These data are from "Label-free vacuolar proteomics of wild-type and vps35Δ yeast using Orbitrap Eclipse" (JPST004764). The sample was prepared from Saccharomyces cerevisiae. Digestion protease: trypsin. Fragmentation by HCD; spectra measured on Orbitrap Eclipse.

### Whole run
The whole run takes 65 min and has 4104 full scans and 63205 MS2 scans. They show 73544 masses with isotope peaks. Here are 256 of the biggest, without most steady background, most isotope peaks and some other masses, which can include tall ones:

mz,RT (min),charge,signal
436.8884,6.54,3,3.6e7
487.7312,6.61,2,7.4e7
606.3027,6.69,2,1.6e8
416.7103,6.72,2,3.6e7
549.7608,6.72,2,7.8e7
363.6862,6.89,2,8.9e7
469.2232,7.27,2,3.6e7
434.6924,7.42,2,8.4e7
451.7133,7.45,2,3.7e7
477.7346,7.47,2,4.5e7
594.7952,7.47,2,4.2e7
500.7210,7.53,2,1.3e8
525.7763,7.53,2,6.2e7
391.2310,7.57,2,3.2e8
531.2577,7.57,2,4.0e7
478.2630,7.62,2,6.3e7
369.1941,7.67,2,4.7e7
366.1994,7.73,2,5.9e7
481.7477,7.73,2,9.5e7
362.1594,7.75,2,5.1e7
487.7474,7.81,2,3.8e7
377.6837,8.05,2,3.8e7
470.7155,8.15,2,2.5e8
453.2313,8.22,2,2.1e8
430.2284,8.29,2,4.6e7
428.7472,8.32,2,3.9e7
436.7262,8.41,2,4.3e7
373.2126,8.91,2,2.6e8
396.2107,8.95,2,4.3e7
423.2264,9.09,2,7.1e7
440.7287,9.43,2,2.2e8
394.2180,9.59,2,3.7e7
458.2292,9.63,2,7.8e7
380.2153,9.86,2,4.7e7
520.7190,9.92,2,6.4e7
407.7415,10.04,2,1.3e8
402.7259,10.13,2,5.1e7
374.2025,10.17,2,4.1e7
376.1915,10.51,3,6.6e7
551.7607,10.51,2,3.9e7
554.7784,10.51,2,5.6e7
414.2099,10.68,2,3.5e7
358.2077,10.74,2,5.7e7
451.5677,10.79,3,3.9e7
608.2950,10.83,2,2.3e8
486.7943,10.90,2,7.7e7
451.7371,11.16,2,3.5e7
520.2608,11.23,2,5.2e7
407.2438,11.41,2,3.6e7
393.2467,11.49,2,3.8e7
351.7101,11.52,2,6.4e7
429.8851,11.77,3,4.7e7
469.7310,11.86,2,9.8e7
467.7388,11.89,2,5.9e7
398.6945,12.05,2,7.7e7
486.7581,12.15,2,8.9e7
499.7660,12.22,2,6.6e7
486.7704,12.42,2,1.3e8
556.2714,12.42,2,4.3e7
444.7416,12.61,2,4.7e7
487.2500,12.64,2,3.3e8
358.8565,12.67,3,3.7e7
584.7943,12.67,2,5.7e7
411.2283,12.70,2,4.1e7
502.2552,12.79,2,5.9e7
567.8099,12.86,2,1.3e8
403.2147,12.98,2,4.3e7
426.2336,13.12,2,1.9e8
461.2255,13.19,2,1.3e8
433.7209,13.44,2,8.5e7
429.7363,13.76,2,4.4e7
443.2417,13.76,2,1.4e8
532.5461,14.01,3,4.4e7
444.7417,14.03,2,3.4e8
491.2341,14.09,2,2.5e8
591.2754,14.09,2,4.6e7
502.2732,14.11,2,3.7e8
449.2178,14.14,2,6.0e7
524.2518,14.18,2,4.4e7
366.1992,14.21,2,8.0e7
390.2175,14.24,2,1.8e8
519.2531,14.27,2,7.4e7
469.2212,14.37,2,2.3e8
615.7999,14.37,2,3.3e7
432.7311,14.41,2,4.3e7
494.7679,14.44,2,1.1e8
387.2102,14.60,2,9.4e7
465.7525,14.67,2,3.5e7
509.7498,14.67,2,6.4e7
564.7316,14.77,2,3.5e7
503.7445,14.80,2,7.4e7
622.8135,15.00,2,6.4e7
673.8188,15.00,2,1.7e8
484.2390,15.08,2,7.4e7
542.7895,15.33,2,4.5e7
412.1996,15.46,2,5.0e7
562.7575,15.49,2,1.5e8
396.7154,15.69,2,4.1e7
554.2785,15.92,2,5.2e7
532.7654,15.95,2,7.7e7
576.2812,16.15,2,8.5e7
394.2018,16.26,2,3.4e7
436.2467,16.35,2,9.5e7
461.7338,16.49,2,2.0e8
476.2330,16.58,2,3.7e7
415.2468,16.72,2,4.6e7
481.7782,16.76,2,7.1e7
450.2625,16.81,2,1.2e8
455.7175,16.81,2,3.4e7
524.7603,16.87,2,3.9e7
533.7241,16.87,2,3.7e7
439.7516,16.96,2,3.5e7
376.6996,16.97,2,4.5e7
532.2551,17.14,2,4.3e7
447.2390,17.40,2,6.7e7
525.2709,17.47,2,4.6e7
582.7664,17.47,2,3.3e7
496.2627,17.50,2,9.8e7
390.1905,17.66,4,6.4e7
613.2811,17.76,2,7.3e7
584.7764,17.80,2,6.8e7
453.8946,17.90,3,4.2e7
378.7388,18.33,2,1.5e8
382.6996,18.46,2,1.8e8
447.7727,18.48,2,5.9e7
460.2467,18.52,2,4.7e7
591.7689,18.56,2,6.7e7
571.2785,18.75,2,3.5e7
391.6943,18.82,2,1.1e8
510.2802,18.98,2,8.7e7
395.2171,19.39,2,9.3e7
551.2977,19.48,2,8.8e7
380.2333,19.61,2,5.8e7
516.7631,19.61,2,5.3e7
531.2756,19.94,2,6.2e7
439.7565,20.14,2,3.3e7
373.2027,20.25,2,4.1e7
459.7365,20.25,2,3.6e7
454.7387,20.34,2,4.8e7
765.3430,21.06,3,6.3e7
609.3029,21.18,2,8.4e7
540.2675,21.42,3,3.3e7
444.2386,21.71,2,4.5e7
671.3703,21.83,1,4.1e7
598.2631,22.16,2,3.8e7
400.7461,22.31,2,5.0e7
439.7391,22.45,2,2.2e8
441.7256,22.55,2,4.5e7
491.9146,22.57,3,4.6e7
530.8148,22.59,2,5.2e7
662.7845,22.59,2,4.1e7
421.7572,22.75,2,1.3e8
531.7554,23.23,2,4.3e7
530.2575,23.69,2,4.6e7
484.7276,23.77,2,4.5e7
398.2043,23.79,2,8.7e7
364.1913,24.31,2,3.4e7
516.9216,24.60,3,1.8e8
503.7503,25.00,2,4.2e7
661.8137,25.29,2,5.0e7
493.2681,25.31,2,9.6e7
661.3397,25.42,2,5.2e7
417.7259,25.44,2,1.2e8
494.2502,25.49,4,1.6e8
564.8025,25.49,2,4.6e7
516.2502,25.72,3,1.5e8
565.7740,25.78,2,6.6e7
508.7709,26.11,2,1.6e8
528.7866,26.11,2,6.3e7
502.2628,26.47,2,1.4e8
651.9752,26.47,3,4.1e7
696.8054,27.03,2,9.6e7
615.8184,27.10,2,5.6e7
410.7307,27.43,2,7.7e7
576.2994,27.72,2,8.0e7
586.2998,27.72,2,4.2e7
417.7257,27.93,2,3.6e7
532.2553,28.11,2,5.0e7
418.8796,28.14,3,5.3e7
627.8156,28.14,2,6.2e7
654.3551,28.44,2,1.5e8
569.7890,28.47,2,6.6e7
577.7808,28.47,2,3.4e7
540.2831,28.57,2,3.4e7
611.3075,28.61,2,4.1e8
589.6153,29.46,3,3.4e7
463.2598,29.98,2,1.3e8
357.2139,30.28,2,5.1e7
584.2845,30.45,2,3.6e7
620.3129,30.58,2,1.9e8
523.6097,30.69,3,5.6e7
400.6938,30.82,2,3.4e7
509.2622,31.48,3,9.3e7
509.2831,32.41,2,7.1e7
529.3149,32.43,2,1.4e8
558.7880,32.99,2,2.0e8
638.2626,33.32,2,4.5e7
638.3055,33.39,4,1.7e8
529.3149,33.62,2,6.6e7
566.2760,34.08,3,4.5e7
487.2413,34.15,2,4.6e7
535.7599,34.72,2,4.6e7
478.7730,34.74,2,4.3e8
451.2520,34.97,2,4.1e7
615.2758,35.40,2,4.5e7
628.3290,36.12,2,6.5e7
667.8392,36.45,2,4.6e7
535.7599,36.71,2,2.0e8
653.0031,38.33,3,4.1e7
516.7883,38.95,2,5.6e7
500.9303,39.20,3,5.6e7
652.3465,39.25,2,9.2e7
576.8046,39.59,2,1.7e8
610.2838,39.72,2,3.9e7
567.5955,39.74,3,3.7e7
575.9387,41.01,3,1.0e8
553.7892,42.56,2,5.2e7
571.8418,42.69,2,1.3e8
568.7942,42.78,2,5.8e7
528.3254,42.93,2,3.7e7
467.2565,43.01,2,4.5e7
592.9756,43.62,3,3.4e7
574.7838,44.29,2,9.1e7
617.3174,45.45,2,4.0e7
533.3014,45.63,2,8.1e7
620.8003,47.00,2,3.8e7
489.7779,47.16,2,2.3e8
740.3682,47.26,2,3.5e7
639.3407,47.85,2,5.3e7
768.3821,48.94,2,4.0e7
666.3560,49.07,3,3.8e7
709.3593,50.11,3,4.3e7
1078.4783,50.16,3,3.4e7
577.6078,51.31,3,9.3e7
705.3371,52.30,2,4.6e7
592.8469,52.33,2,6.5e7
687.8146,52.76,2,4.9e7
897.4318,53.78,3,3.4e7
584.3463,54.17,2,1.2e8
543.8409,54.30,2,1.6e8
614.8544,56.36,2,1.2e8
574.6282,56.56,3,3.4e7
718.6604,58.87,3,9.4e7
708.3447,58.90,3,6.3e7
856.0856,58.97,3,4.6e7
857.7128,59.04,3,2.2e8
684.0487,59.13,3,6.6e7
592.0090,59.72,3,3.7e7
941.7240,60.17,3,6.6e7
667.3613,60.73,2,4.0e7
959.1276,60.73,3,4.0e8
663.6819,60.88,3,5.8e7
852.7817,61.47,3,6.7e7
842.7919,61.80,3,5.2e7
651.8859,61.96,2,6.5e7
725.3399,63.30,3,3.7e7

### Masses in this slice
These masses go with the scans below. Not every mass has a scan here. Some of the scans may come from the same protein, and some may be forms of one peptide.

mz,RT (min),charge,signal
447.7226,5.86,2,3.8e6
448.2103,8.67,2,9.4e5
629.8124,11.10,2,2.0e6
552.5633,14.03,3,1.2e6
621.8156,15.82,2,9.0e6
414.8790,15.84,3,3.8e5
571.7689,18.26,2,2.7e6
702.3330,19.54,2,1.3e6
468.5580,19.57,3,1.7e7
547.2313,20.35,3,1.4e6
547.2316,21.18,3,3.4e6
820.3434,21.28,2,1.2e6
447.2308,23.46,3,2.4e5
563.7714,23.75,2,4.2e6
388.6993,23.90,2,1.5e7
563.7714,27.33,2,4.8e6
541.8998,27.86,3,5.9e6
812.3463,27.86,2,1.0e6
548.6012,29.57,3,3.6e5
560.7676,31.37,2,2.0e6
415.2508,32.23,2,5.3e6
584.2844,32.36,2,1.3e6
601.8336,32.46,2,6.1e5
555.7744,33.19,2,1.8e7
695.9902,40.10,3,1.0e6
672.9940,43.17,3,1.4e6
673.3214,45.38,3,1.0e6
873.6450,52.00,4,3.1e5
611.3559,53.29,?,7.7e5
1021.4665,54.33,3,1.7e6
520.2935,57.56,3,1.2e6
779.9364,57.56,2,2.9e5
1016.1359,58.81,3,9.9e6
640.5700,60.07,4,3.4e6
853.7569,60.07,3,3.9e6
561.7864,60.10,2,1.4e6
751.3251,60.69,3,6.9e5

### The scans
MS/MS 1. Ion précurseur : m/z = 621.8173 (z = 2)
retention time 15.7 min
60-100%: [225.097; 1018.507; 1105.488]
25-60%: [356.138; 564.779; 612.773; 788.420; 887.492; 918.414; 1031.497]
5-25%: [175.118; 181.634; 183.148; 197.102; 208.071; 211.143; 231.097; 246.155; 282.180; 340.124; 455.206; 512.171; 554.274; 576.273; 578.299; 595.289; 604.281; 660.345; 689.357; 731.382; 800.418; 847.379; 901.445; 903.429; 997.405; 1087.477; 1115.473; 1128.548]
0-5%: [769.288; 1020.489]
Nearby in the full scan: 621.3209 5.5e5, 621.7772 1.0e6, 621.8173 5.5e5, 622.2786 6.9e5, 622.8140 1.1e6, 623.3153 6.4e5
Proposed sequence: SHMVVLTQGDR, probability 0.99
Source protein: Vacuolar protein sorting/targeting protein VPS10 (PEP1, P32319)
Peak identities: {"y1": 175.118, "y5": 576.273, "y6": 689.357, "y7": 788.420, "y8": 887.492, "y10++": 578.299, "b2": 225.097, "b3": 356.138, "b4": 455.206, "b5": 554.274, "a2": 197.102}

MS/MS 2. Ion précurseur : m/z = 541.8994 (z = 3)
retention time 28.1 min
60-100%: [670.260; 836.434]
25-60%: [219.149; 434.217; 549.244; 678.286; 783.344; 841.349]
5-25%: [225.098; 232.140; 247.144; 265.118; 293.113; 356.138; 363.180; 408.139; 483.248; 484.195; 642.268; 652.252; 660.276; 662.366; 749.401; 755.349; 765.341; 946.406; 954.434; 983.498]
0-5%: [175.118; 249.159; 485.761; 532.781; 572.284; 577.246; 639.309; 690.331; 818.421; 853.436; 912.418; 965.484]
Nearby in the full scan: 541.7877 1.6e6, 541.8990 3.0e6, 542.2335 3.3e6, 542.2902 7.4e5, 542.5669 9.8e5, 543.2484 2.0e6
Proposed sequence: HSMQGEIYEDAMGR, probability 0.99
Source protein: Vacuolar protein sorting/targeting protein VPS10 (PEP1, P32319)
Peak identities: {"y1": 175.118, "y2": 232.140, "y3": 363.180, "y4": 434.217, "y5": 549.244, "y6": 678.286, "y7": 841.349, "y8": 954.434, "b2": 225.098, "b3": 356.138, "b4": 484.195, "b6": 670.260, "b7": 783.344, "b8": 946.406, "y6-H2O": 660.276, "b6-H2O": 652.252, "a6": 642.268, "a7": 755.349, "internal-YE-CO": 265.118, "internal-YE": 293.113, "internal-YED": 408.139}

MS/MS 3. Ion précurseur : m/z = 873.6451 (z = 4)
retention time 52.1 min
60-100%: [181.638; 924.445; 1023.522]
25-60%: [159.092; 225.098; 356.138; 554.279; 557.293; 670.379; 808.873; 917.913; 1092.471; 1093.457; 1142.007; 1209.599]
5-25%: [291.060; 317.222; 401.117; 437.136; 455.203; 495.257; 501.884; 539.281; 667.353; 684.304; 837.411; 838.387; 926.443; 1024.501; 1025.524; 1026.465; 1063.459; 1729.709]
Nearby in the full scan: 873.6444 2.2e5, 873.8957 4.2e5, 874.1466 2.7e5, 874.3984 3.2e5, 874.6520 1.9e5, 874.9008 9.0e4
Against scan 1, this peptide measures about 2248.93 Da heavier. Shared peaks include that scan's b2, b3, b4 and b5.
Proposed sequence: SHMVVLTQGDRYNDMSSM(ox)DVWVSNDLSNFK, probability 0.85; or SHMVVLTQGDRYNDM(ox)SSMDVWVSNDLSNFK, probability 0.05
Source protein: Vacuolar protein sorting/targeting protein VPS10 (PEP1, P32319)
Peak identities (top candidate): {"y4": 495.257, "y7": 837.411, "y8": 924.445, "y9": 1023.522, "y10": 1209.599, "b2": 225.098, "b3": 356.138, "b4": 455.203, "b5": 554.279, "b6": 667.353, "b14++": 808.873, "b16++": 917.913, "b19++": 1092.471, "b20++": 1142.007, "internal-SSM(ox)D": 437.136, "W immonium": 159.092}

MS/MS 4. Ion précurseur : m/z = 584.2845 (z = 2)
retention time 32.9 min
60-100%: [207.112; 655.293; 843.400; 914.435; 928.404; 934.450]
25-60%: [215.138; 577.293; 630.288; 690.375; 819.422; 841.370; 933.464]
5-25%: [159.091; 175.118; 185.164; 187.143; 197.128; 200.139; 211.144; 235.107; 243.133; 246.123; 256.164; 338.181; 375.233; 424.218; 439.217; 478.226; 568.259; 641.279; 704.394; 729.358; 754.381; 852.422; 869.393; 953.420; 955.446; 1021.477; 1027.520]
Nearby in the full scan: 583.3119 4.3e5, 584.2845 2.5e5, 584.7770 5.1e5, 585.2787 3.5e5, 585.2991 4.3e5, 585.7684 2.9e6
Proposed sequence: unassigned

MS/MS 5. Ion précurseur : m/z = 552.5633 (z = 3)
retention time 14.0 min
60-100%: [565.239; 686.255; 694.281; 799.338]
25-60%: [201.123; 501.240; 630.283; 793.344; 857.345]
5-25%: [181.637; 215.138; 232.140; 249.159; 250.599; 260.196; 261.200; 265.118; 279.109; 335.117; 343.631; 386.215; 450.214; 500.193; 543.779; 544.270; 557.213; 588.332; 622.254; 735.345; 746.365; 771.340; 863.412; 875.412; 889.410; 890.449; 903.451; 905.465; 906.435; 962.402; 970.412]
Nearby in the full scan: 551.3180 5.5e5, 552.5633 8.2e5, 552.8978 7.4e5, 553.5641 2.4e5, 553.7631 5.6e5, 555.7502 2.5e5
Proposed sequence: HSM(ox)QGEIYEDAM(ox)GR, probability 0.99
Source protein: Vacuolar protein sorting/targeting protein VPS10 (PEP1, P32319)
Peak identities: {"y2": 232.140, "y4": 450.214, "y5": 565.239, "y6": 694.281, "y7": 857.345, "b4": 500.193, "b4++": 250.599, "b5": 557.213, "b5++": 279.109, "b6": 686.255, "b6++": 343.631, "b7": 799.338, "b8": 962.402, "y4-CH4SO": 386.215, "y5-CH4SO": 501.240, "y6-CH4SO": 630.283, "y7-CH4SO": 793.344, "y8-CH4SO": 906.435, "b6-CH4SO": 622.254, "b6-NH3++": 335.117, "b7-CH4SO": 735.345, "a7": 771.340}

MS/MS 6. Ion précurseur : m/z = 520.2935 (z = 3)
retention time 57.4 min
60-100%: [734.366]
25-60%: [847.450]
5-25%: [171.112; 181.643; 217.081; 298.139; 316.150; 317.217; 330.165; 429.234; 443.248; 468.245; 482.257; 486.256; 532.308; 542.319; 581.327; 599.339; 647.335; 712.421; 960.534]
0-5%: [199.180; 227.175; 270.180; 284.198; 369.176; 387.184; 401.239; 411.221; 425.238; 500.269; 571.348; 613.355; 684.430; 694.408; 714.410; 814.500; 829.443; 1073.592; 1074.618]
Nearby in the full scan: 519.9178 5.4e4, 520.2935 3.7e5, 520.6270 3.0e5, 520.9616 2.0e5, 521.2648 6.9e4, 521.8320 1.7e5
Proposed sequence: GIVSEILISDSQGLK, probability 0.99
Source protein: Vacuolar protein sorting/targeting protein VPS10 (PEP1, P32319)
Peak identities: {"y3": 317.217, "y5": 532.308, "y6": 647.335, "y7": 734.366, "y8": 847.450, "y9": 960.534, "b2": 171.112, "b3": 270.180, "b5": 486.256, "b6": 599.339, "b7": 712.421, "y8-H2O": 829.443, "b5-H2O": 468.245, "b6-H2O": 581.327, "b7-H2O": 694.408, "a7": 684.430, "internal-IL-CO": 199.180, "internal-SE": 217.081, "internal-IL": 227.175, "internal-VSE-H2O": 298.139, "internal-VSE": 316.150, "internal-SEI": 330.165, "internal-IVSE": 429.234, "internal-SEIL": 443.248}

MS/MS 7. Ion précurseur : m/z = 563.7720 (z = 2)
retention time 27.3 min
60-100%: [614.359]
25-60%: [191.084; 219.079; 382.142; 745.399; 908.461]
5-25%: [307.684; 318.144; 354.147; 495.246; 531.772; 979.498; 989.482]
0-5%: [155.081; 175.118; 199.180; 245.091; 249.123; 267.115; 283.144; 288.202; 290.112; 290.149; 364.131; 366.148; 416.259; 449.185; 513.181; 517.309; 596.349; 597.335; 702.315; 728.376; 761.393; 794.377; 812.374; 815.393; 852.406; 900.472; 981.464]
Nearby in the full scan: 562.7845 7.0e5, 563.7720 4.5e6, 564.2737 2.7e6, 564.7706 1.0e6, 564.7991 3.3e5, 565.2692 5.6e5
Proposed sequence: M(ox)AYMPTQLR, probability 0.99
Source protein: Vacuolar protein sorting/targeting protein VPS10 (PEP1, P32319)
Peak identities: {"y1": 175.118, "y2": 288.202, "y3": 416.259, "y4": 517.309, "y5": 614.359, "y5++": 307.684, "y6": 745.399, "y7": 908.461, "y8": 979.498, "b2": 219.079, "b3": 382.142, "b4": 513.181, "y5-H2O": 596.349, "y5-NH3": 597.335, "y6-NH3": 728.376, "b2-CH4SO": 155.081, "b3-CH4SO": 318.144, "b3-H2O": 364.131, "b4-CH4SO": 449.185, "a2": 191.084, "a3": 354.147, "parent-CH4SO++": 531.772, "internal-AYM": 366.148}

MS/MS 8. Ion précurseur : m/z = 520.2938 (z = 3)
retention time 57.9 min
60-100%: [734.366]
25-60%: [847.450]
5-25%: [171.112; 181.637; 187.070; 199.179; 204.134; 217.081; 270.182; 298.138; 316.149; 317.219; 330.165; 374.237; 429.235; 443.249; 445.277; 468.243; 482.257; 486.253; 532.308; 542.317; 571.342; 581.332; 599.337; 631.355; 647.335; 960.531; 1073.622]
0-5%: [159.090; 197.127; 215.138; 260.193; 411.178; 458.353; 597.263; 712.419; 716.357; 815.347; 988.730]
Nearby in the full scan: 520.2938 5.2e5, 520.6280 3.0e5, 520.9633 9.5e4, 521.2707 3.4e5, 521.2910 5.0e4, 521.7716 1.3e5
Same precursor as scan 6 and at about the same time. The peaks in common include scan 6's b6, b7, y3, y5, y6, y7, y8 and y9.
Proposed sequence: GIVSEILISDSQGLK, probability 0.99
Source protein: Vacuolar protein sorting/targeting protein VPS10 (PEP1, P32319)
Peak identities: {"y2": 260.193, "y3": 317.219, "y4": 445.277, "y5": 532.308, "y6": 647.335, "y7": 734.366, "y8": 847.450, "y9": 960.531, "y10": 1073.622, "b2": 171.112, "b3": 270.182, "b5": 486.253, "b6": 599.337, "b7": 712.419, "y7-H2O": 716.357, "b5-H2O": 468.243, "b6-H2O": 581.332, "a6": 571.342, "internal-SE": 217.081, "internal-VSE-H2O": 298.138, "internal-VSE": 316.149, "internal-SEI": 330.165, "internal-IVSE": 429.235, "internal-SEIL": 443.249}

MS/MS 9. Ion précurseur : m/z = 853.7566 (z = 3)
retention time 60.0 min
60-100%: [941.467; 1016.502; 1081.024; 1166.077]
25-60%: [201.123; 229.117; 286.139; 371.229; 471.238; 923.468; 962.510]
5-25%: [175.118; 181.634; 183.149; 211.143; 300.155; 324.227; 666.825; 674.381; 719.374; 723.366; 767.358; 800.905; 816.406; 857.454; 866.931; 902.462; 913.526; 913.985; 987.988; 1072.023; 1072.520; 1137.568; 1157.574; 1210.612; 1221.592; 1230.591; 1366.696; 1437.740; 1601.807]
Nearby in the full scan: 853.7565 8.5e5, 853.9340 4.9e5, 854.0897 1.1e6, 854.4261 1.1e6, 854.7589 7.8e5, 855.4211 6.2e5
Proposed sequence: VEGIEGEITWIYIDPFNRHDR, probability 0.99
Source protein: Vacuolar protein sorting/targeting protein VPS10 (PEP1, P32319)
Peak identities: {"y1": 175.118, "y7": 941.467, "y7++": 471.238, "y10++": 666.825, "y11++": 723.366, "y12++": 816.406, "y13++": 866.931, "y14++": 923.468, "y15++": 987.988, "y16++": 1016.502, "y17++": 1081.024, "y18++": 1137.568, "y19++": 1166.077, "y20++": 1230.591, "b2": 229.117, "b3": 286.139, "y17-H2O++": 1072.023, "y17-NH3++": 1072.520, "y20-H2O++": 1221.592, "a2": 201.123, "internal-EGI": 300.155, "internal-PFNRHD": 767.358}

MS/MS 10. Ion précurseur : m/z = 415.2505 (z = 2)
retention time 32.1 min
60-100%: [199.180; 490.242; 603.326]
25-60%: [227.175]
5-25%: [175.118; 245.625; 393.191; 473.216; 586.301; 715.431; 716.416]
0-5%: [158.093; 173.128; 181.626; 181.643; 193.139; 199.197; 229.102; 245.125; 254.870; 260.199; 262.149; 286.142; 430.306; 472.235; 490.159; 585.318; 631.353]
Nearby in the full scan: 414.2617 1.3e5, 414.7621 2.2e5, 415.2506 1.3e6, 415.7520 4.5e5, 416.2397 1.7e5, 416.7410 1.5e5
Proposed sequence: IILPMSR, probability 0.99
Source protein: Vacuolar protein sorting/targeting protein VPS10 (PEP1, P32319)
Peak identities: {"y1": 175.118, "y2": 262.149, "y3": 393.191, "y4": 490.242, "y4++": 245.625, "y5": 603.326, "y6": 716.416, "b2": 227.175, "y1-NH3": 158.093, "y2-NH3": 245.125, "y4-H2O": 472.235, "y4-NH3": 473.216, "y5-H2O": 585.318, "y5-NH3": 586.301, "a2": 199.180}

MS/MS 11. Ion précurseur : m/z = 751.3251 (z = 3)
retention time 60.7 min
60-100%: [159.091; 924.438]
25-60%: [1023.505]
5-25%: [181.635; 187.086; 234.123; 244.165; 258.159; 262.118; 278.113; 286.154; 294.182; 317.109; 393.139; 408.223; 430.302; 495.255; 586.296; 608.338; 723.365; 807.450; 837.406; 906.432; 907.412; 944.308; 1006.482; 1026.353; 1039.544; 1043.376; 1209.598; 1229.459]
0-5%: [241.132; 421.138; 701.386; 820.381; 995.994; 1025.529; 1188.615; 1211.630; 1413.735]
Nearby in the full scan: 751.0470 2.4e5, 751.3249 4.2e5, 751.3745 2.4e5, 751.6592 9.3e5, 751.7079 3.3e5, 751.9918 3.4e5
Compared with scan 3, this peptide measures about 1239.60 Da lighter. Recurring here: scan 3's y4, y7, y8 and y9.
Proposed sequence: YNDMSSMDVWVSNDLSNFK, probability 0.99
Source protein: Vacuolar protein sorting/targeting protein VPS10 (PEP1, P32319)
Peak identities: {"y2": 294.182, "y3": 408.223, "y4": 495.255, "y5": 608.338, "y6": 723.365, "y7": 837.406, "y8": 924.438, "y9": 1023.505, "b2": 278.113, "b3": 393.139, "b8": 944.308, "b9": 1043.376, "b10": 1229.459, "y7-NH3": 820.381, "y8-H2O": 906.432, "y8-NH3": 907.412, "y9-NH3": 1006.482, "b9-NH3": 1026.353, "internal-NF-CO": 234.123, "internal-VW-CO": 258.159, "internal-NF": 262.118, "internal-VW": 286.154, "internal-SND": 317.109, "internal-DMSS": 421.138, "W immonium": 159.091}

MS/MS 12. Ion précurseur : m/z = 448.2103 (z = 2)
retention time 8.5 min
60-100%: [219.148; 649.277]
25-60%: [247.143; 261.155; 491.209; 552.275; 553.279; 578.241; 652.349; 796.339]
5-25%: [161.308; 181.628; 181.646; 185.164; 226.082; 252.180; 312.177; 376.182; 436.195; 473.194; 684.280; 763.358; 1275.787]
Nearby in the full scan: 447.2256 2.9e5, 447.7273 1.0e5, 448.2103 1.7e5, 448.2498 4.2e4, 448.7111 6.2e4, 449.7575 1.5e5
Proposed sequence: VFASN(deam)DGGK, probability 0.99
Source protein: Vacuolar protein sorting/targeting protein VPS10 (PEP1, P32319)
Peak identities: {"y3": 261.155, "y4": 376.182, "y5": 491.209, "y6": 578.241, "y7": 649.277, "y8": 796.339, "b2": 247.143, "y5-H2O": 473.194, "a2": 219.148}

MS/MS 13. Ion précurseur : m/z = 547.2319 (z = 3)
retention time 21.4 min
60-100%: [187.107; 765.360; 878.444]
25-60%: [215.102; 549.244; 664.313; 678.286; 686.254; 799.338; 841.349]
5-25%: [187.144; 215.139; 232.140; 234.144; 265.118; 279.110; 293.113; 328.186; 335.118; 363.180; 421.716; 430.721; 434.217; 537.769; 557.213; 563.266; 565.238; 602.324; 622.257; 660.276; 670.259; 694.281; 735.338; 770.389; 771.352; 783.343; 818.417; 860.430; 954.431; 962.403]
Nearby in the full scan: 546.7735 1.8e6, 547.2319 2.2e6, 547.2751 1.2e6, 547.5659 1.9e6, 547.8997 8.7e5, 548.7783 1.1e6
Against scan 5, the neutral mass is about 15.99 Da lighter. Recurring here: that scan's b5, b5++, b6, b7, b8 and y2. Moved by the same mass: scan 5's y4 to 434.217, y5 to 549.244, y6 to 678.286, y7 to 841.349.
Proposed sequence: HSM(ox)QGEIYEDAMGR, probability 0.99
Source protein: Vacuolar protein sorting/targeting protein VPS10 (PEP1, P32319)
Peak identities: {"y2": 232.140, "y3": 363.180, "y4": 434.217, "y5": 549.244, "y6": 678.286, "y7": 841.349, "y8": 954.431, "b5": 557.213, "b5++": 279.110, "b6": 686.254, "b7": 799.338, "b8": 962.403, "y6-H2O": 660.276, "b6-CH4SO": 622.257, "b6-NH3++": 335.118, "b7-CH4SO": 735.338}

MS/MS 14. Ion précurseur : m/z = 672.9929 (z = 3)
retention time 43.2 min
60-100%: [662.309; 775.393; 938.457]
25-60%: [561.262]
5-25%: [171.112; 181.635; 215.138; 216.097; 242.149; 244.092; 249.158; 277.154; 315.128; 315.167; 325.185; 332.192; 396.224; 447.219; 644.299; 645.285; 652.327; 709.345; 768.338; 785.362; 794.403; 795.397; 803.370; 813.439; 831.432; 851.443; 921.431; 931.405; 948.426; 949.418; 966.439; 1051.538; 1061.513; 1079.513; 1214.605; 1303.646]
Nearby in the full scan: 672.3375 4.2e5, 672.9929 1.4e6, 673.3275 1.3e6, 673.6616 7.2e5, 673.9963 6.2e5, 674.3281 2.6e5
Proposed sequence: AVATAMNGSYLYITNDQGK, probability 0.99
Source protein: Vacuolar protein sorting/targeting protein VPS10 (PEP1, P32319)
Peak identities: {"y3": 332.192, "y4": 447.219, "y5": 561.262, "y6": 662.309, "y7": 775.393, "y8": 938.457, "y9": 1051.538, "y10": 1214.605, "b2": 171.112, "b3": 242.149, "b9": 803.370, "b10": 966.439, "b11": 1079.513, "y3-NH3": 315.167, "y6-H2O": 644.299, "y6-NH3": 645.285, "y8-NH3": 921.431, "b4-H2O": 325.185, "b5-H2O": 396.224, "b9-H2O": 785.362, "b10-H2O": 948.426, "b11-H2O": 1061.513, "internal-IT": 215.138, "internal-TN": 216.097, "internal-DQ": 244.092, "internal-YL-CO": 249.158, "internal-YL": 277.154}

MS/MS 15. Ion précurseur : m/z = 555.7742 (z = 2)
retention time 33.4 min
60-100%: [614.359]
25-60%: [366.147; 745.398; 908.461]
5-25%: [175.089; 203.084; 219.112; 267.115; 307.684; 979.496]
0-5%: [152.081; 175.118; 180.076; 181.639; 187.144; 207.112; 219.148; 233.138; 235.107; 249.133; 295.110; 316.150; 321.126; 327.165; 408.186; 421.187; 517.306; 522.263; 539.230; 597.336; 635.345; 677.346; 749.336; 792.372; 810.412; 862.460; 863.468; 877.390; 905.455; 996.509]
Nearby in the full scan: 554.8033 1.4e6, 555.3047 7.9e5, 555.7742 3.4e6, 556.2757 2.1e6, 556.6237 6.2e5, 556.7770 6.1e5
Compared with scan 7, this peptide measures about 16.00 Da lighter. Recurring here: that scan's y1, y4, y5, y5++, y6, y7 and y8. Moved by the same mass: that scan's b2 to 203.084, b3 to 366.147.
Proposed sequence: MAYMPTQLR, probability 0.99
Source protein: Vacuolar protein sorting/targeting protein VPS10 (PEP1, P32319)
Peak identities: {"y1": 175.118, "y4": 517.306, "y5": 614.359, "y5++": 307.684, "y6": 745.398, "y7": 908.461, "y8": 979.496, "b2": 203.084, "b3": 366.147, "y5-NH3": 597.336, "a2": 175.089, "internal-AY-CO": 207.112, "internal-AY": 235.107, "internal-YM-CO": 267.115, "internal-YM": 295.110, "internal-PTQ": 327.165}

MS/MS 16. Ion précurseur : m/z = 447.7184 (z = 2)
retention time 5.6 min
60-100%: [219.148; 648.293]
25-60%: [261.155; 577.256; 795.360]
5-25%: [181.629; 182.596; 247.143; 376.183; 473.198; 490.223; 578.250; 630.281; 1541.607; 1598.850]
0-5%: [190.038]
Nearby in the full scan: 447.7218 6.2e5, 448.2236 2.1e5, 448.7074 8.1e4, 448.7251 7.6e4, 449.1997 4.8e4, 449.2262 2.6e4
Against scan 12, the neutral mass is about 0.98 Da lighter. Shared peaks include that scan's b2, y3 and y4. Moved by the same mass: that scan's y5 to 490.223, y6 to 577.256, y7 to 648.293, y8 to 795.360.
Proposed sequence: VFASNDGGK, probability 0.99
Source protein: Vacuolar protein sorting/targeting protein VPS10 (PEP1, P32319)
Peak identities: {"y3": 261.155, "y4": 376.183, "y5": 490.223, "y6": 577.256, "y7": 648.293, "y8": 795.360, "b2": 247.143, "y5-NH3": 473.198, "y7-H2O": 630.281, "a2": 219.148}

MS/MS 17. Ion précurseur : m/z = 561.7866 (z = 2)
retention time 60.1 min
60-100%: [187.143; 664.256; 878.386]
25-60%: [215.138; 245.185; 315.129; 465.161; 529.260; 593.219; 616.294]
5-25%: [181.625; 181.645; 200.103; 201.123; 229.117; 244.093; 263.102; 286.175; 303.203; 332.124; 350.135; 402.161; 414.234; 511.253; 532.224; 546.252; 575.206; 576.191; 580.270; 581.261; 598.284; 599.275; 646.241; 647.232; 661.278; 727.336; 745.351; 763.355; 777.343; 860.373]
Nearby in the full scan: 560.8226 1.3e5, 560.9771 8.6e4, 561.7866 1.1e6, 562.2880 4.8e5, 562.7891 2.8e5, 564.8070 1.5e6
Proposed sequence: TIAQDSFDIL, probability 0.99
Source protein: Vacuolar protein sorting/targeting protein VPS10 (PEP1, P32319)
Peak identities: {"y2": 245.185, "b2": 215.138, "b3": 286.175, "b4": 414.234, "b5": 529.260, "b6": 616.294, "b7": 763.355, "b8": 878.386, "b5-H2O": 511.253, "b6-H2O": 598.284, "b7-H2O": 745.351, "b8-H2O": 860.373, "a2": 187.143, "internal-AQ": 200.103, "internal-DI-CO": 201.123, "internal-DI": 229.117, "internal-QD": 244.093, "internal-FD": 263.102, "internal-AQD": 315.129, "internal-DSF-H2O": 332.124, "internal-DSF": 350.135, "internal-AQDS": 402.161, "internal-DSFD": 465.161}

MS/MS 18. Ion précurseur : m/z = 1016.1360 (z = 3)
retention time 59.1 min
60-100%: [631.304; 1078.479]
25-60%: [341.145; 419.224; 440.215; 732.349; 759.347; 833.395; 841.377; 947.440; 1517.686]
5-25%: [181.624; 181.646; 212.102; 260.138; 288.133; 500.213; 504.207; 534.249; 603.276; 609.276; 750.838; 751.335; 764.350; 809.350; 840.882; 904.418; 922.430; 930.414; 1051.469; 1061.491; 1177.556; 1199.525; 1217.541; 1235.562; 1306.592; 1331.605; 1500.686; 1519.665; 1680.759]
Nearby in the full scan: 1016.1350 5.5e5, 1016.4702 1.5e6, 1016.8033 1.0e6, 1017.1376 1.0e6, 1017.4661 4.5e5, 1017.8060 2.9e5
Proposed sequence: TWTEYQLETTIYPNEVMNTTPDGSGAK, probability 0.99
Source protein: Vacuolar protein sorting/targeting protein VPS10 (PEP1, P32319)
Peak identities: {"y5": 419.224, "y6": 534.249, "y7": 631.304, "y8": 732.349, "y9": 833.395, "y10": 947.440, "y11": 1078.479, "y12": 1177.556, "y13": 1306.592, "y15": 1517.686, "y15++": 759.347, "y16": 1680.759, "y16++": 840.882, "b2": 288.133, "b6": 809.350, "b7": 922.430, "b8": 1051.469, "y10-NH3": 930.414, "y15-NH3++": 750.838, "b4-H2O": 500.213, "b7-H2O": 904.418, "b10-H2O": 1235.562, "a2": 260.138, "internal-PN": 212.102, "internal-PNE": 341.145, "internal-PNEV": 440.215, "internal-YPNE": 504.207, "y15-NH3++ isotope": 751.335, "y16++ isotope": 841.377}

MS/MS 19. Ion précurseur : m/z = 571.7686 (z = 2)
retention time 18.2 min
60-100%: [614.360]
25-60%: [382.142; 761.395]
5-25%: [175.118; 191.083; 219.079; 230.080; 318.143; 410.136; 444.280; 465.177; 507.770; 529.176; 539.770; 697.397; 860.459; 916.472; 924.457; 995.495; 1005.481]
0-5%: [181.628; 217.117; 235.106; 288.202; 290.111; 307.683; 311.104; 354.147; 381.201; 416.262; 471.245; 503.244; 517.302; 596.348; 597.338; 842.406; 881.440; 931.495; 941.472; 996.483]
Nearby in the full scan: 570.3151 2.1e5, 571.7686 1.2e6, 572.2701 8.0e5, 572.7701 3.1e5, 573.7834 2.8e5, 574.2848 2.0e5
Against scan 7, the neutral mass is about 15.99 Da heavier. The peaks in common include scan 7's b2, b3, y1, y2, y3, y4, y5 and y5++. Shifted by that mass: that scan's b4 to 529.176, y6 to 761.395, y7 to 924.457, y8 to 995.495.
Proposed sequence: M(ox)AYM(ox)PTQLR, probability 0.99
Source protein: Vacuolar protein sorting/targeting protein VPS10 (PEP1, P32319)
Peak identities: {"y1": 175.118, "y2": 288.202, "y3": 416.262, "y4": 517.302, "y5": 614.360, "y5++": 307.683, "y6": 761.395, "y6++": 381.201, "y7": 924.457, "y8": 995.495, "b2": 219.079, "b3": 382.142, "b4": 529.176, "y5-H2O": 596.348, "y5-NH3": 597.338, "y6-CH4SO": 697.397, "y7-CH4SO": 860.459, "y8-CH4SO": 931.495, "b3-CH4SO": 318.143, "b4-CH4SO": 465.177, "a2": 191.083, "a3": 354.147, "parent-CH4SO++": 539.770, "internal-AY": 235.106, "internal-YM(ox)": 311.104}

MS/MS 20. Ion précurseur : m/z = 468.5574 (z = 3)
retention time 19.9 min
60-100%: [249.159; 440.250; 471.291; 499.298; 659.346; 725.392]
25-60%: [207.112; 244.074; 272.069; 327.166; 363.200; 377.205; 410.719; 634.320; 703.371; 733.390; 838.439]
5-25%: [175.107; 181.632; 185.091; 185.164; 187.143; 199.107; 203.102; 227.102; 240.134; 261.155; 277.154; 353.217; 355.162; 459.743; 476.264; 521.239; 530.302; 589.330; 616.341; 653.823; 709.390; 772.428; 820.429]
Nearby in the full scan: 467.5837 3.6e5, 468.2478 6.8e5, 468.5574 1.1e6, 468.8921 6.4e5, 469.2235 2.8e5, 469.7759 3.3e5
Proposed sequence: EC(cam)YIETHPLNK, probability 0.99
Source protein: Vacuolar protein sorting/targeting protein VPS10 (PEP1, P32319)
Peak identities: {"y2": 261.155, "y4": 471.291, "y6": 709.390, "y7": 838.439, "y8++": 476.264, "y7-H2O": 820.429, "y7-H2O++": 410.719, "b2-H2O": 272.069}

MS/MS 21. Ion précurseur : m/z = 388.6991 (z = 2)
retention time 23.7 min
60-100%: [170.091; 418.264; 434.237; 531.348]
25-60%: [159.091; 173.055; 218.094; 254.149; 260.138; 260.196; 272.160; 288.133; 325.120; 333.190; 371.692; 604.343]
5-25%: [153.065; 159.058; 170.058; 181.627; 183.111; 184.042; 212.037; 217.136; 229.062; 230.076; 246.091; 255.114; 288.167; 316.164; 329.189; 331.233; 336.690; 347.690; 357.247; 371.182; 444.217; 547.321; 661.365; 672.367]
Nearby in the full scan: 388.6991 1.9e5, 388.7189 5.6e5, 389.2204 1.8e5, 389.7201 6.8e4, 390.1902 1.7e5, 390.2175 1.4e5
Proposed sequence: DGGLTWK, probability 0.99
Source protein: Vacuolar protein sorting/targeting protein VPS10 (PEP1, P32319)
Peak identities: {"y2": 333.190, "y3": 434.237, "y4": 547.321, "y5": 604.343, "y6": 661.365, "b2": 173.055, "b3": 230.076, "y2-NH3": 316.164, "internal-GLT-H2O": 254.149, "internal-GLT": 272.160, "W immonium": 159.091}

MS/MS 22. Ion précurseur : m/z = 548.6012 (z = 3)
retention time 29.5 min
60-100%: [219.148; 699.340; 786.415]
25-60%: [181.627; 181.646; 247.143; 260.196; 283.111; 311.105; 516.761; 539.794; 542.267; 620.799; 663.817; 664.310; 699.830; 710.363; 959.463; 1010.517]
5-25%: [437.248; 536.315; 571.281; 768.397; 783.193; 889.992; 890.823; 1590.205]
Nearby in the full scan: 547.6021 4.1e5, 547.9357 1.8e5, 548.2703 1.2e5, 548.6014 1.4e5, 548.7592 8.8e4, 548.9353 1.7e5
Proposed sequence: VFASNDGGK(cm)SFSEIK, probability 0.40
Source protein: Vacuolar protein sorting/targeting protein VPS10 (PEP1, P32319), if the peptide is right
Peak identities: {"y2": 260.196, "y6": 710.363, "y9": 1010.517, "y12++": 663.817, "y13++": 699.340, "b2": 247.143, "a2": 219.148}

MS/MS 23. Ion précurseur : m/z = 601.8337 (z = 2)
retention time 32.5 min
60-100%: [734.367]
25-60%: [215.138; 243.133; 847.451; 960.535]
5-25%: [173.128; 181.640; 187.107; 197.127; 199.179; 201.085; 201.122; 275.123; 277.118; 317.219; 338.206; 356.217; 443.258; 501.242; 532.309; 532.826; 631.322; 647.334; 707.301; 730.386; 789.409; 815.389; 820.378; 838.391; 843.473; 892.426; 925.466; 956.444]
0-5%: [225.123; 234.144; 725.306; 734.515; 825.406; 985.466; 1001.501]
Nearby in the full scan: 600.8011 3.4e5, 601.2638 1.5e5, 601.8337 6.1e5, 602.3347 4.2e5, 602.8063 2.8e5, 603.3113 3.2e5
Compared with scan 6, this peptide measures about 356.21 Da lighter. Recurring here: scan 6's y3, y5, y6, y7, y8 and y9. Moved by the same mass: that scan's b6 to 243.133 (b2 here), b7 to 356.217 (b3 here).
Proposed sequence: EILISDSQGLK, probability 0.99
Source protein: Vacuolar protein sorting/targeting protein VPS10 (PEP1, P32319) (or a close relative)
Peak identities: {"y3": 317.219, "y5": 532.309, "y6": 647.334, "y7": 734.367, "y8": 847.451, "y9": 960.535, "b2": 243.133, "b3": 356.217, "b2-H2O": 225.123, "b3-H2O": 338.206, "b9-H2O": 925.466, "a2": 215.138, "internal-IS-CO": 173.128, "internal-IS": 201.122}

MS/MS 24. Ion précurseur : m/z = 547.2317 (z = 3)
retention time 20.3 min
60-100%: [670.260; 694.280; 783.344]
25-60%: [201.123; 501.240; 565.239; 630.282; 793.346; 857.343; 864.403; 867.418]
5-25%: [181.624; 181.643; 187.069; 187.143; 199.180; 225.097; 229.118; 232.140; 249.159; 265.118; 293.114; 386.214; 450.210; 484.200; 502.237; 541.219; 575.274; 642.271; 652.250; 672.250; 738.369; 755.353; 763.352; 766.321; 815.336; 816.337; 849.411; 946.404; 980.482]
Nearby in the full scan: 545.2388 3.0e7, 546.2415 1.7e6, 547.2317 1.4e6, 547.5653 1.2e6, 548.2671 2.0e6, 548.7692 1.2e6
Relative to scan 5, this peptide measures about 15.99 Da lighter. The peaks in common include scan 5's y2, y4, y5, y6 and y7. Moved by the same mass: that scan's b4 to 484.200, b5 to 541.219, b6 to 670.260, b7 to 783.344, b8 to 946.404.
Proposed sequence: HSMQGEIYEDAM(ox)GR, probability 0.99
Source protein: Vacuolar protein sorting/targeting protein VPS10 (PEP1, P32319)
Peak identities: {"y2": 232.140, "y4": 450.210, "y5": 565.239, "y6": 694.280, "y7": 857.343, "b2": 225.097, "b4": 484.200, "b5": 541.219, "b6": 670.260, "b7": 783.344, "b8": 946.404, "y4-CH4SO": 386.214, "y5-CH4SO": 501.240, "y6-CH4SO": 630.282, "y7-CH4SO": 793.346, "b6-H2O": 652.250, "b7-NH3": 766.321, "a7": 755.353, "internal-GE": 187.069, "internal-YE-CO": 265.118, "internal-YE": 293.114}

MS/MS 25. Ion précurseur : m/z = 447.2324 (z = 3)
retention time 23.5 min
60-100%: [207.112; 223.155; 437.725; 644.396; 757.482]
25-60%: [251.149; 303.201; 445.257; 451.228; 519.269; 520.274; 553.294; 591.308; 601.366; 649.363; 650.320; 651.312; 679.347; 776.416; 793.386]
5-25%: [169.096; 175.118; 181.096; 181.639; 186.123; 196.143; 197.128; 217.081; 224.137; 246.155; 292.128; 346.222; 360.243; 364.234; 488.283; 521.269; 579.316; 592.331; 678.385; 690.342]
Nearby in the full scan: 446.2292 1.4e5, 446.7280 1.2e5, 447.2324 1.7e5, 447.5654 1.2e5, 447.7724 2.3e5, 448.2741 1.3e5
Proposed sequence: SFSEIK(cam)SSLER, probability 0.70
Source protein: Vacuolar protein sorting/targeting protein VPS10 (PEP1, P32319), if the peptide is right
Peak identities: {"y1": 175.118, "y5": 591.308, "y6": 776.416, "y7++": 445.257, "y9++": 553.294, "a2": 207.112}

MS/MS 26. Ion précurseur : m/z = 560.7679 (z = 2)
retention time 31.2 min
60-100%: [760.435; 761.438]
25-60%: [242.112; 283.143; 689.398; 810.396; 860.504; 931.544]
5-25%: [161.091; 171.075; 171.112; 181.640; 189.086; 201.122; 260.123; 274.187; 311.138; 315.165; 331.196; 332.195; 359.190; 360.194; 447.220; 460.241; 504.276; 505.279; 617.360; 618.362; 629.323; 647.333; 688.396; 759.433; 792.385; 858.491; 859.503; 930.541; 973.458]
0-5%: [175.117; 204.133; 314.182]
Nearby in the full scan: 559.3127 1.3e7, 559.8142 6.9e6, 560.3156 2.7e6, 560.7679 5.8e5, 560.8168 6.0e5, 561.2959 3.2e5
Proposed sequence: FYYSLDQGK, probability 0.99
Source protein: Vacuolar protein sorting/targeting protein VPS10 (PEP1, P32319) (or a close relative)
Peak identities: {"y2": 204.133, "y3": 332.195, "y4": 447.220, "y6": 647.333, "y7": 810.396, "y8": 973.458, "b2": 311.138, "y3-H2O": 314.182, "y3-NH3": 315.165, "y6-H2O": 629.323, "y7-H2O": 792.385, "a2": 283.143}

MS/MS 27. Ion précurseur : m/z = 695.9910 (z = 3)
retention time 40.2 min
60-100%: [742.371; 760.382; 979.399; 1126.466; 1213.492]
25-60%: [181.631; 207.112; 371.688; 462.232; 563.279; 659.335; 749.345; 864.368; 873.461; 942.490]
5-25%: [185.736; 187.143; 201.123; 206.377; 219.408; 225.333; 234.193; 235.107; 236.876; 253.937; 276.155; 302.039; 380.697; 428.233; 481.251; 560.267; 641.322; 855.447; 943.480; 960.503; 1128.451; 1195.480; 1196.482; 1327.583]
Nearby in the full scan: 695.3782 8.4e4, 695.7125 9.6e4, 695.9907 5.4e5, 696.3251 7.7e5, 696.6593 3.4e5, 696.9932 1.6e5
Proposed sequence: KQDTSVTISFDDGETWEK, probability 0.99
Source protein: Vacuolar protein sorting/targeting protein VPS10 (PEP1, P32319)
Peak identities: {"y2": 276.155, "y3": 462.232, "y4": 563.279, "y6": 749.345, "y7": 864.368, "y8": 979.399, "y9": 1126.466, "y10": 1213.492, "b5": 560.267, "b6": 659.335, "b7": 760.382, "b7++": 380.697, "b8": 873.461, "b9": 960.503, "y10-H2O": 1195.480, "y10-NH3": 1196.482, "b6-H2O": 641.322, "b7-H2O": 742.371, "b7-H2O++": 371.688, "b8-H2O": 855.447, "b8-H2O++": 428.233, "b9-H2O": 942.490, "b9-NH3": 943.480, "internal-VT": 201.123, "internal-SF-CO": 207.112, "internal-SF": 235.107}

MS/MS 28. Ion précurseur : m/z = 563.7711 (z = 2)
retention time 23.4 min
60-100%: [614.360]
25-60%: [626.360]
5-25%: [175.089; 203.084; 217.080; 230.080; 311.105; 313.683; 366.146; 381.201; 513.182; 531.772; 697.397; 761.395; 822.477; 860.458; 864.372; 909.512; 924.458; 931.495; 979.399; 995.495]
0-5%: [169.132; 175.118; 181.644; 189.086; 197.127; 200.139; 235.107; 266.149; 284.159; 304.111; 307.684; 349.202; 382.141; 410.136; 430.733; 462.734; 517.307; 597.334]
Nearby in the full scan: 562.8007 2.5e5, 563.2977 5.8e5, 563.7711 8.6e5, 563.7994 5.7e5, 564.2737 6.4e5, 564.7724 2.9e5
Same precursor as scan 7, but 4 min earlier. A modification may sit on another residue here, which would move the fragments between the two sites. Recurring here: scan 7's b4, y1, y4, y5 and y5++.
Proposed sequence: MAYM(ox)PTQLR, probability 0.99
Source protein: Vacuolar protein sorting/targeting protein VPS10 (PEP1, P32319)
Peak identities: {"y1": 175.118, "y4": 517.307, "y5": 614.360, "y5++": 307.684, "y6": 761.395, "y6++": 381.201, "y7": 924.458, "y7++": 462.734, "y8": 995.495, "b2": 203.084, "b3": 366.146, "b4": 513.182, "y5-NH3": 597.334, "y6-CH4SO": 697.397, "y6-CH4SO++": 349.202, "y7-CH4SO": 860.458, "y7-CH4SO++": 430.733, "y8-CH4SO": 931.495, "a2": 175.089, "parent-CH4SO++": 531.772, "internal-AY": 235.107, "internal-YM(ox)": 311.105, "internal-AYM(ox)": 382.141}
Probably mixed in: SESPVPLGSPR, 2+, precursor 563.30. Ions: b2 217.080, b3 304.111, y6 626.360, y8 822.477, y9 909.512

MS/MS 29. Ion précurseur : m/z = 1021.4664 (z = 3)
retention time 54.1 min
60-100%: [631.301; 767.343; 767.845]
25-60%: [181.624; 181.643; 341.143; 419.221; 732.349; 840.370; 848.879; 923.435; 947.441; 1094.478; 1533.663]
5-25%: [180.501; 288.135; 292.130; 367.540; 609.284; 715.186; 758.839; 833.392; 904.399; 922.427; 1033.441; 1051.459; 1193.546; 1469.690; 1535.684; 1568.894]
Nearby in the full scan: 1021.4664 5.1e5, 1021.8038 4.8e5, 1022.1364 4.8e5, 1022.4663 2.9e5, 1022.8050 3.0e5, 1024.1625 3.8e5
Relative to scan 18, this peptide measures about 15.99 Da heavier. Shared peaks include that scan's b2, b7, b8, y5, y7, y8, y9 and y10. Moved by the same mass, divided by the ion's charge: that scan's y11 to 1094.478, y12 to 1193.546, y15 to 1533.663, y15++ to 767.343, y16++ to 848.879.
Proposed sequence: TWTEYQLETTIYPNEVM(ox)NTTPDGSGAK, probability 0.90
Source protein: Vacuolar protein sorting/targeting protein VPS10 (PEP1, P32319)
Peak identities: {"y5": 419.221, "y7": 631.301, "y8": 732.349, "y9": 833.392, "y10": 947.441, "y11": 1094.478, "y12": 1193.546, "y15": 1533.663, "y15++": 767.343, "y16++": 848.879, "b2": 288.135, "b7": 922.427, "b8": 1051.459, "y15-CH4SO": 1469.690, "y15-NH3++": 758.839, "y16-NH3++": 840.370, "internal-YQ": 292.130, "internal-PNE": 341.143, "y15++ isotope": 767.845}

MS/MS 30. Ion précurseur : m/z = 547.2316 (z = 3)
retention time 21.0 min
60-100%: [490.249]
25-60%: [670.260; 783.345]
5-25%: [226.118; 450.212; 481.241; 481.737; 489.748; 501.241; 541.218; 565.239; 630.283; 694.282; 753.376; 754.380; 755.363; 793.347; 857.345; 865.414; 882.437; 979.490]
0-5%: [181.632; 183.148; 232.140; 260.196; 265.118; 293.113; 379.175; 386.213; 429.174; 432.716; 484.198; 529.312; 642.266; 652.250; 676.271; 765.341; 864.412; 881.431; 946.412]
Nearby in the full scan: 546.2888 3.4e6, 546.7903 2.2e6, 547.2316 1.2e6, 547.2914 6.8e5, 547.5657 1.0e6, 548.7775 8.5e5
Same precursor as scan 24. Recurring here: scan 24's b6, b7, b8, y2, y4, y5, y6 and y7.
Proposed sequence: HSMQGEIYEDAM(ox)GR, probability 0.99
Source protein: Vacuolar protein sorting/targeting protein VPS10 (PEP1, P32319)
Peak identities: {"y2": 232.140, "y3": 379.175, "y4": 450.212, "y5": 565.239, "y6": 694.282, "y7": 857.345, "y7++": 429.174, "b4": 484.198, "b5": 541.218, "b6": 670.260, "b7": 783.345, "b8": 946.412, "y4-CH4SO": 386.213, "y5-CH4SO": 501.241, "y6-CH4SO": 630.283, "y6-H2O": 676.271, "y7-CH4SO": 793.347, "b6-H2O": 652.250, "b7-H2O": 765.341, "a6": 642.266}

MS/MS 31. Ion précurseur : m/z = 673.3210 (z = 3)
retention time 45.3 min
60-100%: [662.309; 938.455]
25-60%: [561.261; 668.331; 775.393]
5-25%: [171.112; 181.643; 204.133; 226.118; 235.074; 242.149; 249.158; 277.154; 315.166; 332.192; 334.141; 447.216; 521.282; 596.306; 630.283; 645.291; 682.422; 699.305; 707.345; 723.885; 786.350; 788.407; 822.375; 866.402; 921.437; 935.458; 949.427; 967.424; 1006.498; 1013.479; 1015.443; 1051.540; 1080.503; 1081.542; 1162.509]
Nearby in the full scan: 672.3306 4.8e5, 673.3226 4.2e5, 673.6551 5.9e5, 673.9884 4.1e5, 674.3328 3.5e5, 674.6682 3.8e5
Compared with scan 14, the neutral mass is about 0.98 Da heavier. Shared peaks include scan 14's b3, y3, y4, y5, y6, y7, y8 and y9. Shifted by that mass: scan 14's b10 to 967.424, b11 to 1080.503.
Proposed sequence: AVATAMN(deam)GSYLYITNDQGK, probability 0.90
Source protein: Vacuolar protein sorting/targeting protein VPS10 (PEP1, P32319)
Peak identities: {"y2": 204.133, "y3": 332.192, "y4": 447.216, "y5": 561.261, "y6": 662.309, "y7": 775.393, "y8": 938.455, "y9": 1051.540, "b2": 171.112, "b3": 242.149, "b10": 967.424, "b11": 1080.503, "y3-NH3": 315.166, "y8-NH3": 921.437, "b8-H2O": 699.305, "b9-H2O": 786.350, "internal-YL-CO": 249.158, "internal-YL": 277.154}

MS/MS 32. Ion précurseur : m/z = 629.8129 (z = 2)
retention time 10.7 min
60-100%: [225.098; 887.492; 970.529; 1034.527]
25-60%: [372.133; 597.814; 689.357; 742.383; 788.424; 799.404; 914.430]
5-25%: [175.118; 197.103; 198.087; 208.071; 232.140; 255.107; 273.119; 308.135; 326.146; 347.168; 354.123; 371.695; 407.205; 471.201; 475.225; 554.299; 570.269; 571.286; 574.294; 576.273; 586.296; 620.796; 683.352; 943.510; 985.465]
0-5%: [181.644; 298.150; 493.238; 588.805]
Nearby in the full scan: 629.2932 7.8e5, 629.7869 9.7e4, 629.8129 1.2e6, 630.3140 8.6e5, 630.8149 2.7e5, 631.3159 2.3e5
Relative to scan 1, the neutral mass is about 15.99 Da heavier. Recurring here: scan 1's b2, y1, y5, y6, y7 and y8. Shifted by that mass, divided by the ion's charge: scan 1's b3 to 372.133, b4 to 471.201, b5 to 570.269, y10++ to 586.296.
Proposed sequence: SHM(ox)VVLTQGDR, probability 0.99
Source protein: Vacuolar protein sorting/targeting protein VPS10 (PEP1, P32319)
Peak identities: {"y1": 175.118, "y3": 347.168, "y4": 475.225, "y5": 576.273, "y6": 689.357, "y7": 788.424, "y8": 887.492, "y9": 1034.527, "y10++": 586.296, "b2": 225.098, "b3": 372.133, "b4": 471.201, "b5": 570.269, "b6": 683.352, "y2-NH3": 273.119, "y9-CH4SO": 970.529, "y10-CH4SO++": 554.299, "b3-CH4SO": 308.135, "b3-H2O": 354.123, "b4-CH4SO": 407.205, "a2": 197.103, "parent-CH4SO++": 597.814}

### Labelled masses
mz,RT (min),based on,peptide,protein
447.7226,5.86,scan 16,VFASNDGGK,PEP1
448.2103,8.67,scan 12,VFASN(deam)DGGK,PEP1
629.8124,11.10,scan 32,SHM(ox)VVLTQGDR,PEP1
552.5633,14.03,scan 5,HSM(ox)QGEIYEDAM(ox)GR,PEP1
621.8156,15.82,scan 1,SHMVVLTQGDR,PEP1
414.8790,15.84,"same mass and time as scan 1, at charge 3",SHMVVLTQGDR,PEP1
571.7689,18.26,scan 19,M(ox)AYM(ox)PTQLR,PEP1
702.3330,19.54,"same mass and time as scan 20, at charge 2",EC(cam)YIETHPLNK,PEP1
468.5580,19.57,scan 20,EC(cam)YIETHPLNK,PEP1
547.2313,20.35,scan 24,HSMQGEIYEDAM(ox)GR,PEP1
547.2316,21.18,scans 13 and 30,HSMQGEIYEDAM(ox)GR,PEP1
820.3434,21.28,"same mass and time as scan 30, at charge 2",HSMQGEIYEDAM(ox)GR,PEP1
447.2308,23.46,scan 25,SFSEIK(cam)SSLER (uncertain),"PEP1, if the peptide is right"
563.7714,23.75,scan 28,MAYM(ox)PTQLR,PEP1
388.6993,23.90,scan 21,DGGLTWK,PEP1
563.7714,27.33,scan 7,M(ox)AYMPTQLR,PEP1
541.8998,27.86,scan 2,HSMQGEIYEDAMGR,PEP1
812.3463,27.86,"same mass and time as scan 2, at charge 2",HSMQGEIYEDAMGR,PEP1
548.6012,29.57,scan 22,VFASNDGGK(cm)SFSEIK (only a guess),"PEP1, if the peptide is right"
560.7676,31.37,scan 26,FYYSLDQGK,PEP1 (or a close relative)
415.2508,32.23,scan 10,IILPMSR,PEP1
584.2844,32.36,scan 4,unknown,-
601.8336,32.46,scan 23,EILISDSQGLK,PEP1 (or a close relative)
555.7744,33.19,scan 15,MAYMPTQLR,PEP1
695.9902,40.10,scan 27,KQDTSVTISFDDGETWEK,PEP1
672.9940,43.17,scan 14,AVATAMNGSYLYITNDQGK,PEP1
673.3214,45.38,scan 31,AVATAMN(deam)GSYLYITNDQGK,PEP1
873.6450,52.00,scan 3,SHMVVLTQGDRYNDMSSM(ox)DVWVSNDLSNFK (site uncertain),PEP1
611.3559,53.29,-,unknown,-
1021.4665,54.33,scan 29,TWTEYQLETTIYPNEVM(ox)NTTPDGSGAK,PEP1
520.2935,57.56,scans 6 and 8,GIVSEILISDSQGLK,PEP1
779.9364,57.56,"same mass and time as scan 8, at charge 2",GIVSEILISDSQGLK,PEP1
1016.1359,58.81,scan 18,TWTEYQLETTIYPNEVMNTTPDGSGAK,PEP1
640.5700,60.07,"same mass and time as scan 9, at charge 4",VEGIEGEITWIYIDPFNRHDR,PEP1
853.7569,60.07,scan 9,VEGIEGEITWIYIDPFNRHDR,PEP1
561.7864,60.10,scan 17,TIAQDSFDIL,PEP1
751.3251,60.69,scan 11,YNDMSSMDVWVSNDLSNFK,PEP1

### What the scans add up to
- Scans 1, 2, 3, 5, 6, 7, 8, 9, 10, 11, 12, 13, 14, 15, 16, 17, 18, 19, 20, 21, 23, 24, 26, 27, 28, 29, 30, 31 and 32: 17 peptides of Vacuolar protein sorting/targeting protein VPS10 (PEP1, P32319). These scans cover residues 31-40, 51-108, 126-136, 178-186, 278-337, 347-361, 491-497 and 532-567 of its 1579 residues. 2 of the peptides could also come from a close relative. Scans 22 and 25 may belong here too.